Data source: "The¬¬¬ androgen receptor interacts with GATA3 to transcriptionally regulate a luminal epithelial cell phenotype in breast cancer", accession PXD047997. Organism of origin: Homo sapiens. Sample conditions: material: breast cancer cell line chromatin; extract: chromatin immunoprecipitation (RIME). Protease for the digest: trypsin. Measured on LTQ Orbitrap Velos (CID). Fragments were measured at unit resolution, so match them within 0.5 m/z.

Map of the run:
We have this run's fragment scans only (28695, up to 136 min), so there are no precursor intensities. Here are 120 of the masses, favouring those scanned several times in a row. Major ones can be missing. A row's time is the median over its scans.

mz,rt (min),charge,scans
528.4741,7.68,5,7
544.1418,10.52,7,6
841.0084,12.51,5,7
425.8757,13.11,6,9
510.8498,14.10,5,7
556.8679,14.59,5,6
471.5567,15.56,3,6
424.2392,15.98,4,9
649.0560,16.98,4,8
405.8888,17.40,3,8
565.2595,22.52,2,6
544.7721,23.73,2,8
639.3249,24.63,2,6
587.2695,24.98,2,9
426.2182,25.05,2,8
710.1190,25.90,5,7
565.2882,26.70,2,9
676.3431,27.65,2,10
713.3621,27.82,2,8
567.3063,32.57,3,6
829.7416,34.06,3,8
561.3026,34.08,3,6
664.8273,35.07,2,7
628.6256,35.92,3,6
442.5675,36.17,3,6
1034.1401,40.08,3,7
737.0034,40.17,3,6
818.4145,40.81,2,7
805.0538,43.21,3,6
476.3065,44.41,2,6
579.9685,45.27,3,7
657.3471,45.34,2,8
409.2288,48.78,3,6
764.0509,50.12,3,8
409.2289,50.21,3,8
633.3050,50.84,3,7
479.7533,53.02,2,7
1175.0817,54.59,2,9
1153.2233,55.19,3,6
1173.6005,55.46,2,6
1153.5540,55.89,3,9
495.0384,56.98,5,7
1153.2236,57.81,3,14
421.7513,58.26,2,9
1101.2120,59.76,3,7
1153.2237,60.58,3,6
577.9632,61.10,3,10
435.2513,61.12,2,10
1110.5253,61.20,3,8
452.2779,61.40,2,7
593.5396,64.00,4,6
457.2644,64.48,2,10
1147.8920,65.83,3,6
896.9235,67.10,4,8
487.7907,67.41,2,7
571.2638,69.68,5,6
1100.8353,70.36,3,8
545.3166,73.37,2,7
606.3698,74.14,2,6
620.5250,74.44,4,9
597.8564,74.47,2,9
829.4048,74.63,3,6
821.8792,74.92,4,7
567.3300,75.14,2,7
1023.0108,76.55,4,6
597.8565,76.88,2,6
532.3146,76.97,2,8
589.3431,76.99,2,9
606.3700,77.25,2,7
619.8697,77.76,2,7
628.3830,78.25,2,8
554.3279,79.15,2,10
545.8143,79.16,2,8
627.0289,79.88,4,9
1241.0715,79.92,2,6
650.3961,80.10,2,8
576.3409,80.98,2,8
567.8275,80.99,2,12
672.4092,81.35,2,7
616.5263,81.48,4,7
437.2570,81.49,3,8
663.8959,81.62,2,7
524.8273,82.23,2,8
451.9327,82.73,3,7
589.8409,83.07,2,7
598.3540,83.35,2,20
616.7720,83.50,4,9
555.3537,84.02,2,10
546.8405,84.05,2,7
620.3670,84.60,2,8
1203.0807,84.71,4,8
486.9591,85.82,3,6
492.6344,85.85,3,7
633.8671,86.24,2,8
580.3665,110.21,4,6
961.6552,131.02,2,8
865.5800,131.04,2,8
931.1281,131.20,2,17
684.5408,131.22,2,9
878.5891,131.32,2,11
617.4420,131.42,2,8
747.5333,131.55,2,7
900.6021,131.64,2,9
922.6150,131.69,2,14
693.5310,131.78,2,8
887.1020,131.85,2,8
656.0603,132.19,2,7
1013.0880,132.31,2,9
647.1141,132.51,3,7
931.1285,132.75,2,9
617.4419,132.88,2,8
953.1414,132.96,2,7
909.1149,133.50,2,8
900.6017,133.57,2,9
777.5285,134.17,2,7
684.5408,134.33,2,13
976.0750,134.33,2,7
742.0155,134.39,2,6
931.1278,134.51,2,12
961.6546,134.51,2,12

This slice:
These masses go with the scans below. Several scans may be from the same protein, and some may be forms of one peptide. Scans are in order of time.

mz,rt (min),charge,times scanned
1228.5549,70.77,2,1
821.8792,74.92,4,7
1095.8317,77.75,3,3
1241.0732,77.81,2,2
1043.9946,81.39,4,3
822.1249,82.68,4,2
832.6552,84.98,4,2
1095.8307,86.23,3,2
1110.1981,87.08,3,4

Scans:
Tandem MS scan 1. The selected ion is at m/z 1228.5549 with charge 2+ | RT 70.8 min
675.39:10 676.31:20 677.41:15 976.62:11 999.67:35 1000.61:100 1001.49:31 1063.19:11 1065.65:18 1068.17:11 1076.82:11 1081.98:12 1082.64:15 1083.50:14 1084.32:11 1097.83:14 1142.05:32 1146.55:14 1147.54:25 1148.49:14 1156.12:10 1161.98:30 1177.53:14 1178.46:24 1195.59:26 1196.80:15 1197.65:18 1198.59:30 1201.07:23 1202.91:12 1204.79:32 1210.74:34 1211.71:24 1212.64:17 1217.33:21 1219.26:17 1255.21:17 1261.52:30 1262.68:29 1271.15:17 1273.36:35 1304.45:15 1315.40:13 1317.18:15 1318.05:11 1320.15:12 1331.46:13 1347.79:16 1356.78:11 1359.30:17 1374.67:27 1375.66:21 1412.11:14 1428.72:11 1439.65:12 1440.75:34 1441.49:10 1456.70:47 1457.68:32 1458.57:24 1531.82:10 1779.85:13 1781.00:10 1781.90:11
Annotation:
m/z 675.39: y5
m/z 1000.61: y8
m/z 1147.54: y9
m/z 1261.52: y10
m/z 1374.67: y11
m/z 1779.85: y14
m/z 999.67: y16^2
m/z 1082.64: b9
m/z 1195.59: b10
m/z 1456.70: b12
m/z 1177.53: b10-H2O
m/z 1439.65: b12-NH3
m/z 1428.72: a12
m/z 1001.49: y8 isotope
m/z 1148.49: y9 isotope
m/z 1262.68: y10 isotope
m/z 1375.66: y11 isotope
m/z 1457.68: b12 isotope
m/z 1781.00: y14 isotope
Sequence: DQQSAFYEILNM(+15.99)PN(+0.98)LNEEQR - 30% / DQQSAFYEILNM(+15.99)PNLNEEQ(+0.98)R - 25% / DQQSAFYEILNM(+15.99)PNLN(+0.98)EEQR - 25%
These differ only in where the modification sits.

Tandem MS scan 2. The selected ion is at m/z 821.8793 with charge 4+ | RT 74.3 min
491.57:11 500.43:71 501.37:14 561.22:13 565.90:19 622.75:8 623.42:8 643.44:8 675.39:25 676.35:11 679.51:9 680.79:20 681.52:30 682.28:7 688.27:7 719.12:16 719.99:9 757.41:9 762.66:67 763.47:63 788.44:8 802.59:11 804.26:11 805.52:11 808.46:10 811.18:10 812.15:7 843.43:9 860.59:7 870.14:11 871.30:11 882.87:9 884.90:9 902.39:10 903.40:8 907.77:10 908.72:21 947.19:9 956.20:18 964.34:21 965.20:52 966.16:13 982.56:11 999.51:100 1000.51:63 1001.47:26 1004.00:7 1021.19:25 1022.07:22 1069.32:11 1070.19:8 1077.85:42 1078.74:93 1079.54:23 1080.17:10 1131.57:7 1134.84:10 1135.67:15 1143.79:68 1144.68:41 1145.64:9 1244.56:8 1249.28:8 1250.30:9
Annotation:
m/z 561.22: y4
m/z 675.39: y5
m/z 788.44: y6
m/z 902.39: y7
m/z 999.51: y8
m/z 500.43: y8^2
m/z 565.90: y9^2
m/z 1244.56: y10
m/z 908.72: y22^3
m/z 804.26: b7
m/z 688.27: b12^2
m/z 843.43: b14^2
m/z 964.34: b16^2
m/z 1021.19: b17^2
m/z 1077.85: b18^2
m/z 1143.79: b19^2
m/z 1249.28: b21^2
m/z 679.51: y11^2 or b12-H2O^2
m/z 1000.51: y8 isotope
Sequence: ADNNFNKEQQN(+0.98)AFYEILNMPNLNEEQR - 30% / ADNNFNKEQQ(+0.98)NAFYEILNMPNLNEEQR - 20% / ADNNFNKEQ(+0.98)QNAFYEILNMPNLNEEQR - 20% / ADN(+0.98)NFNKEQQNAFYEILNMPNLNEEQR - 10%
These differ only in where the modification sits.

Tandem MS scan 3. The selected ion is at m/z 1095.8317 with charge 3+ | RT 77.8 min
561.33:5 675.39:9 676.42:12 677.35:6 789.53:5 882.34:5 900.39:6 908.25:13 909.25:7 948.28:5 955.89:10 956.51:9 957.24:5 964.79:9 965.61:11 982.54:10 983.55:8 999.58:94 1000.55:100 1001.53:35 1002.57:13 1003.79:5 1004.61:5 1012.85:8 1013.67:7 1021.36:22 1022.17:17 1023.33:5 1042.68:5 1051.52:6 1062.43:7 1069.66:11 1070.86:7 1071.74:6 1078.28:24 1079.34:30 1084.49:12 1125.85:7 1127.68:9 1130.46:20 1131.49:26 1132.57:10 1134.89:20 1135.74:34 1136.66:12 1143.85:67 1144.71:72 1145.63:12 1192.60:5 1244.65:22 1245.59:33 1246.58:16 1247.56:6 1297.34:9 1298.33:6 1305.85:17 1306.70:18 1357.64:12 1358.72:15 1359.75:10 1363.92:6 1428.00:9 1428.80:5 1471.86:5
Annotation:
m/z 561.33: y4
m/z 676.42: y5
m/z 789.53: y6
m/z 1000.55: y8
m/z 1131.49: y9
m/z 1245.59: y10
m/z 1358.72: y11
m/z 1471.86: y12
m/z 882.34: y14^2
m/z 677.35: b6
m/z 1062.43: b9
m/z 908.25: b15^2
m/z 964.79: b16^2
m/z 1021.36: b17^2
m/z 1078.28: b18^2
m/z 1143.85: b19^2
m/z 1305.85: b22^2
m/z 1428.00: b24^2
m/z 1357.64: b12-H2O
m/z 982.54: y8-H2O or y16-H2O^2
m/z 1001.53: y8 isotope
m/z 1132.57: y9 isotope
m/z 1246.58: y10 isotope
m/z 1359.75: y11 isotope
Sequence: ADN(+0.98)NFNKEQQNAFYEILNMPNLN(+0.98)EEQR - 15% / ADNN(+0.98)FNKEQQNAFYEILNMPNLN(+0.98)EEQR - 10% / ADNNFN(+0.98)KEQQNAFYEILNMPNLN(+0.98)EEQR - 10%
These differ only in where the modification sits.

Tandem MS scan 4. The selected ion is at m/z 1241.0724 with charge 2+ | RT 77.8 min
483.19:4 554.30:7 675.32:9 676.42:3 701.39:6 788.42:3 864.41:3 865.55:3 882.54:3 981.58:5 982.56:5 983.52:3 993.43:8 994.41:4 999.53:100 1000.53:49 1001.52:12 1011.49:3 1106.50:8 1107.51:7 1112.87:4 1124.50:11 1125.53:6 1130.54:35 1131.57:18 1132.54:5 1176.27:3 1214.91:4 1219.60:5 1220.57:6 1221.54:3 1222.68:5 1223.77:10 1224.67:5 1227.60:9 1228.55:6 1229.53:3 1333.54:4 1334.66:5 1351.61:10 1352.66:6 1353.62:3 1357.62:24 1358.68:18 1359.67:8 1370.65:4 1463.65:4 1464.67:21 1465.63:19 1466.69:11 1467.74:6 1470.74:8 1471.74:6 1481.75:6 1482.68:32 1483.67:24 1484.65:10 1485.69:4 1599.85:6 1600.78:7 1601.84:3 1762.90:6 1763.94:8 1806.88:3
Annotation:
m/z 675.32: y5
m/z 788.42: y6
m/z 999.53: y8
m/z 1130.54: y9
m/z 1357.62: y11
m/z 1470.74: y12
m/z 1599.85: y13
m/z 1762.90: y14
m/z 1011.49: b8
m/z 1124.50: b9
m/z 1351.61: b11
m/z 1482.68: b12
m/z 1806.88: b15
m/z 981.58: y8-H2O
m/z 1227.60: y10-NH3
m/z 483.19: b4-H2O
m/z 554.30: b5-H2O
m/z 701.39: b6-H2O
m/z 864.41: b7-H2O
m/z 993.43: b8-H2O
m/z 1106.50: b9-H2O
m/z 1219.60: b10-H2O
m/z 1220.57: b10-NH3
m/z 1333.54: b11-H2O
m/z 1334.66: b11-NH3
m/z 1464.67: b12-H2O
m/z 676.42: y5 isotope
m/z 1000.53: y8 isotope
m/z 1125.53: b9 isotope
m/z 1131.57: y9 isotope
m/z 1221.54: b10-NH3 isotope
m/z 1228.55: y10-NH3 isotope
m/z 1352.66: b11 isotope
m/z 1358.68: y11 isotope
m/z 1471.74: y12 isotope
m/z 1483.67: b12 isotope
m/z 1600.78: y13 isotope
m/z 1763.94: y14 isotope
Sequence: EQQN(+0.98)AFYEILNMPNLNEEQR - 50% / EQQ(+0.98)NAFYEILNMPNLNEEQR - 30% / EQ(+0.98)QNAFYEILNMPNLNEEQR - 20%
These differ only in where the modification sits.

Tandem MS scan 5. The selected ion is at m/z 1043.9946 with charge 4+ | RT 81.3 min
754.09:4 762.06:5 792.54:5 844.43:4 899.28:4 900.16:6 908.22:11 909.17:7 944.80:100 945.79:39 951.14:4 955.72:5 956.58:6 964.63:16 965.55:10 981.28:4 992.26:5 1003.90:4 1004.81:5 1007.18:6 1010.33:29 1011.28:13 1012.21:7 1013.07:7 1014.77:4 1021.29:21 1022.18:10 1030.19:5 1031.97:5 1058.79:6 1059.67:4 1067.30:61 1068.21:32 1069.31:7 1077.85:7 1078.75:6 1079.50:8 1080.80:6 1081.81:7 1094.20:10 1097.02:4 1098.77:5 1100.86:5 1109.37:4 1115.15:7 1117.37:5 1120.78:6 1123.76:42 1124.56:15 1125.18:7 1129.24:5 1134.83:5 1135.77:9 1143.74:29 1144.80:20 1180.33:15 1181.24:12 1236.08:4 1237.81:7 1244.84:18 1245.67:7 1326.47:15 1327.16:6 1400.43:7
Annotation:
m/z 792.54: y7
m/z 944.80: y16^2
m/z 1010.33: y17^2
m/z 1067.30: y18^2
m/z 1123.76: y19^2
m/z 1180.33: y20^2
m/z 1244.84: y21^2
m/z 1326.47: y22^2
m/z 908.22: b15^2
m/z 964.63: b16^2
m/z 1021.29: b17^2
m/z 1143.74: b19^2
Sequence: ADNNFNKEQQN(+0.98)AFYEILNMPNLNEEQRN(+0.98)GFIQSLK - 10% / ADNN(+0.98)FNKEQQNAFYEILNMPNLNEEQRN(+0.98)GFIQSLK - 10% / ADN(+0.98)NFNKEQQNAFYEILNMPNLNEEQRN(+0.98)GFIQSLK - 10% / ADNNFN(+0.98)KEQQNAFYEILNMPNLNEEQRN(+0.98)GFIQSLK - 10%
These differ only in where the modification sits.

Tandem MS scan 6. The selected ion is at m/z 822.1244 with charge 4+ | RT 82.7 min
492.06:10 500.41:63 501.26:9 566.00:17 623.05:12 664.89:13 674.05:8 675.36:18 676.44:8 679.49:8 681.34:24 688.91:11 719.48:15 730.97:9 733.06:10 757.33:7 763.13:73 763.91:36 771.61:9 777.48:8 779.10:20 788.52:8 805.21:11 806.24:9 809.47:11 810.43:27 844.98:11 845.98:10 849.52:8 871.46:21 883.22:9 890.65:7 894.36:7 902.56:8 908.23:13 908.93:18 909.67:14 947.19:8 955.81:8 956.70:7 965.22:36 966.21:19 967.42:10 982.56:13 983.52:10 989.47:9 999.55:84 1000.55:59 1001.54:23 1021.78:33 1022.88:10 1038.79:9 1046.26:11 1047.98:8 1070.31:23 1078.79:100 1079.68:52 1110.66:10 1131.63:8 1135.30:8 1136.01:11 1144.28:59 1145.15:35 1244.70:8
Annotation:
m/z 675.36: y5
m/z 788.52: y6
m/z 902.56: y7
m/z 999.55: y8
m/z 500.41: y8^2
m/z 566.00: y9^2
m/z 1244.70: y10
m/z 623.05: y10^2
m/z 679.49: y11^2
m/z 1047.98: y17^2
m/z 688.91: b12^2
m/z 908.23: b15^2
m/z 965.22: b16^2
m/z 1021.78: b17^2
m/z 1078.79: b18^2
m/z 1144.28: b19^2
m/z 955.81: y15^2 or b16-H2O^2
m/z 676.44: y5 isotope
m/z 1000.55: y8 isotope
Sequence: ADN(+0.98)NFN(+0.98)KEQQNAFYEILNMPNLNEEQR - 10% / ADNN(+0.98)FN(+0.98)KEQQNAFYEILNMPNLNEEQR - 10% / ADN(+0.98)N(+0.98)FNKEQQNAFYEILNMPNLNEEQR - 10% / ADN(+0.98)NFNKEQQ(+0.98)NAFYEILNMPNLNEEQR - 5%
These differ only in where the modification sits.

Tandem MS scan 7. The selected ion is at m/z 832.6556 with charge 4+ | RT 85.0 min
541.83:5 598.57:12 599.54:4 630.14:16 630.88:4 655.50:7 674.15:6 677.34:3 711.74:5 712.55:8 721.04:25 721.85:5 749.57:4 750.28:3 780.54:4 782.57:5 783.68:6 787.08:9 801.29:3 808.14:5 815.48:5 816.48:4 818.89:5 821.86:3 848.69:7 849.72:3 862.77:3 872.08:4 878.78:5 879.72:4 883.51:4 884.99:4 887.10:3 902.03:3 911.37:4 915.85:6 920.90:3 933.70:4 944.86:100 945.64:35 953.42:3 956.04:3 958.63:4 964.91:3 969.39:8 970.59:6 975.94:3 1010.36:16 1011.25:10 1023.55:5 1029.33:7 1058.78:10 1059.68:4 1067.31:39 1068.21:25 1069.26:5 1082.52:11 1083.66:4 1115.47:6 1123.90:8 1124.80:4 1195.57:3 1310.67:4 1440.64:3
Annotation:
m/z 944.86: y16^2
m/z 630.14: y16^3
m/z 1010.36: y17^2
m/z 1067.31: y18^2
m/z 787.08: y20^3
m/z 677.34: b6
m/z 969.39: b8
m/z 1082.52: b9
m/z 1195.57: b10
m/z 598.57: b10^2
m/z 1440.64: b12
m/z 721.04: b12^2
m/z 970.59: b8 isotope
m/z 1083.66: b9 isotope
Sequence: DQQSAFYEILNMPNLNEEQRN(+0.98)GFIQSLK - 55% / DQQSAFYEILNMPNLN(+0.98)EEQRNGFIQSLK - 10% / DQQSAFYEILNMPN(+0.98)LNEEQRNGFIQSLK - 10% / DQQSAFYEILNMPNLNEEQRNGFIQ(+0.98)SLK - 5%
These differ only in where the modification sits.

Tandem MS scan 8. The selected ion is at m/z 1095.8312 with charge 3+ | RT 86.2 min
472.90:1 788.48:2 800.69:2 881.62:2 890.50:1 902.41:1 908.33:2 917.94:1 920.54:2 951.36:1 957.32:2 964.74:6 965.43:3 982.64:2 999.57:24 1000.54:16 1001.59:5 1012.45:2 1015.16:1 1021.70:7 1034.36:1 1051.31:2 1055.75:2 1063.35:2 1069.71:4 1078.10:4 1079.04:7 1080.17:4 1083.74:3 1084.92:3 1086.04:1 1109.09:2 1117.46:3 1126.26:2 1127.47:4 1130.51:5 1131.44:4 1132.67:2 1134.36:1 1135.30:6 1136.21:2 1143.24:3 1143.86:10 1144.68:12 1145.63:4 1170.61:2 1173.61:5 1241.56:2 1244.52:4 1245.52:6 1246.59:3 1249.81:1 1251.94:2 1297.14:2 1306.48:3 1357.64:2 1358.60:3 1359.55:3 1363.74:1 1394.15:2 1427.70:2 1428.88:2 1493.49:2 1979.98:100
Annotation:
m/z 999.57: y8
m/z 1130.51: y9
m/z 1244.52: y10
m/z 1493.49: y24^2
m/z 908.33: b15^2
m/z 1021.70: b17^2
m/z 1143.86: b19^2
m/z 1306.48: b22^2
m/z 1427.70: b24^2
m/z 1173.61: b10-H2O
m/z 1358.60: b12-H2O
m/z 1012.45: b17-H2O^2
m/z 1069.71: b18-H2O^2
m/z 1297.14: b22-H2O^2
m/z 1000.54: y8 isotope
m/z 1131.44: y9 isotope
Sequence: ADNN(+0.98)FN(+0.98)KEQQNAFYEILNMPNLNEEQR - 15% / ADNN(+0.98)FNKEQ(+0.98)QNAFYEILNMPNLNEEQR - 15% / ADNNFN(+0.98)KEQ(+0.98)QNAFYEILNMPNLNEEQR - 10% / ADN(+0.98)N(+0.98)FNKEQQNAFYEILNMPNLNEEQR - 10%
These differ only in where the modification sits.

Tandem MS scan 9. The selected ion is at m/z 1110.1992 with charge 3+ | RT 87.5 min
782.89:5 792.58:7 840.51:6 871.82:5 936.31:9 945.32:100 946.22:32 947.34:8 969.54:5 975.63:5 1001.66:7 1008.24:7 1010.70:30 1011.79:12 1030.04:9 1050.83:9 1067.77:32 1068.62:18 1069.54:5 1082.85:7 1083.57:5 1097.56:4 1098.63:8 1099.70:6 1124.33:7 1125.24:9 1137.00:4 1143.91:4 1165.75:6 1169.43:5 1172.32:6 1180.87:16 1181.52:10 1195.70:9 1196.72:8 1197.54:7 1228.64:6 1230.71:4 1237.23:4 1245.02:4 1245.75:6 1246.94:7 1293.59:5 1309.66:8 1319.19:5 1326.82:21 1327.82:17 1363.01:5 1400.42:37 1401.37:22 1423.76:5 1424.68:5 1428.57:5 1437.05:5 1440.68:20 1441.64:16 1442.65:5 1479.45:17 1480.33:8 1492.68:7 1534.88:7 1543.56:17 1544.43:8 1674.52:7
Annotation:
m/z 792.58: y7
m/z 945.32: y16^2
m/z 1010.70: y17^2
m/z 1067.77: y18^2
m/z 1180.87: y20^2
m/z 1326.82: y22^2
m/z 1400.42: y23^2
m/z 1479.45: y25^2
m/z 1543.56: y26^2
m/z 840.51: b7
m/z 969.54: b8
m/z 1195.70: b10
m/z 1309.66: b11
m/z 1440.68: b12
m/z 1196.72: b10 isotope
m/z 1441.64: b12 isotope
Sequence: DQQSAFYEILNMPNLN(+0.98)EEQRN(+0.98)GFIQSLK - 35% / DQQSAFYEILNMPNLNEEQ(+0.98)RN(+0.98)GFIQSLK - 20% / DQQSAFYEILNMPN(+0.98)LNEEQRN(+0.98)GFIQSLK - 10% / DQQSAFYEILNMPNLNEEQRN(+0.98)GFIQ(+0.98)SLK - 10%
These differ only in where the modification sits.

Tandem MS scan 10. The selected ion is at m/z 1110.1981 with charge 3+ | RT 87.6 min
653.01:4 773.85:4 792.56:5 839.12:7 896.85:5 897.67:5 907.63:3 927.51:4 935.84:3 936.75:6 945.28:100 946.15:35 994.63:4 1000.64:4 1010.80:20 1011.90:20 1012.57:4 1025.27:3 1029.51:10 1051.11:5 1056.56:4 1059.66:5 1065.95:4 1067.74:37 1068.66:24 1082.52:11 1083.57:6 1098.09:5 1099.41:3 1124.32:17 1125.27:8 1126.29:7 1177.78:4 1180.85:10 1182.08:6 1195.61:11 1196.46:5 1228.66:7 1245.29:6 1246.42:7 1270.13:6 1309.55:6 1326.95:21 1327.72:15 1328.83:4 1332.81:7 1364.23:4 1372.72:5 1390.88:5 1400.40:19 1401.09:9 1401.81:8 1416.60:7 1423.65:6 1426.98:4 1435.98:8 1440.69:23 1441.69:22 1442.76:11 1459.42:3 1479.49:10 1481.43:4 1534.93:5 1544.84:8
Annotation:
m/z 792.56: y7
m/z 907.63: y8
m/z 839.12: y14^2
m/z 945.28: y16^2
m/z 1010.80: y17^2
m/z 1067.74: y18^2
m/z 1124.32: y19^2
m/z 1180.85: y20^2
m/z 1245.29: y21^2
m/z 1326.95: y22^2
m/z 1400.40: y23^2
m/z 1435.98: y24^2
m/z 1479.49: y25^2
m/z 1029.51: y26^3
m/z 1082.52: b9
m/z 1195.61: b10
m/z 1309.55: b11
m/z 1440.69: b12
m/z 1423.65: b12-NH3
m/z 1083.57: b9 isotope
m/z 1196.46: b10 isotope
m/z 1441.69: b12 isotope
Sequence: DQQSAFYEILNMPN(+0.98)LNEEQRN(+0.98)GFIQSLK - 40% / DQQSAFYEILNMPNLN(+0.98)EEQRN(+0.98)GFIQSLK - 20% / DQQSAFYEILNMPNLNEEQ(+0.98)RN(+0.98)GFIQSLK - 15% / DQQSAFYEILNMPN(+0.98)LNEEQRNGFIQ(+0.98)SLK - 5%
These differ only in where the modification sits.

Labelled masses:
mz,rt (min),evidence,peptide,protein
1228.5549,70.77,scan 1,DQQSAFYEILNM(+15.99)PN(+0.98)LNEEQR (site uncertain),"spa of Staphylococcus aureus, a contaminant"
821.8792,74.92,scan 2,ADNNFNKEQQN(+0.98)AFYEILNMPNLNEEQR (only a guess),"spa of Staphylococcus aureus, a contaminant, if the peptide is right"
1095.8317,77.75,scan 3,ADN(+0.98)NFNKEQQNAFYEILNMPNLN(+0.98)EEQR (only a guess),"spa of Staphylococcus aureus, a contaminant, if the peptide is right"
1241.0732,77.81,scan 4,EQQN(+0.98)AFYEILNMPNLNEEQR (site uncertain),"spa of Staphylococcus aureus, a contaminant"
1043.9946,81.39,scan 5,ADNNFNKEQQN(+0.98)AFYEILNMPNLNEEQRN(+0.98)GFIQSLK (only a guess),"spa of Staphylococcus aureus, a contaminant, if the peptide is right"
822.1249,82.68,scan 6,ADN(+0.98)NFN(+0.98)KEQQNAFYEILNMPNLNEEQR (only a guess),"spa of Staphylococcus aureus, a contaminant, if the peptide is right"
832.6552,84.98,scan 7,DQQSAFYEILNMPNLNEEQRN(+0.98)GFIQSLK (uncertain),"spa of Staphylococcus aureus, a contaminant, if the peptide is right"
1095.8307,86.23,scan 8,ADNN(+0.98)FN(+0.98)KEQQNAFYEILNMPNLNEEQR (only a guess),"spa of Staphylococcus aureus, a contaminant, if the peptide is right"
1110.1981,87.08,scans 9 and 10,DQQSAFYEILNMPN(+0.98)LNEEQRN(+0.98)GFIQSLK (site uncertain),"spa of Staphylococcus aureus, a contaminant"

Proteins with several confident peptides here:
- Scans 1, 4 and 10: 3 peptides of Immunoglobulin G-binding protein A (spa, P38507, Staphylococcus aureus), a common contaminant. These scans cover residues 103-130 and 161-180 of its 508 residues. Scans 2, 3, 5, 6, 7, 8 and 9 may belong here too.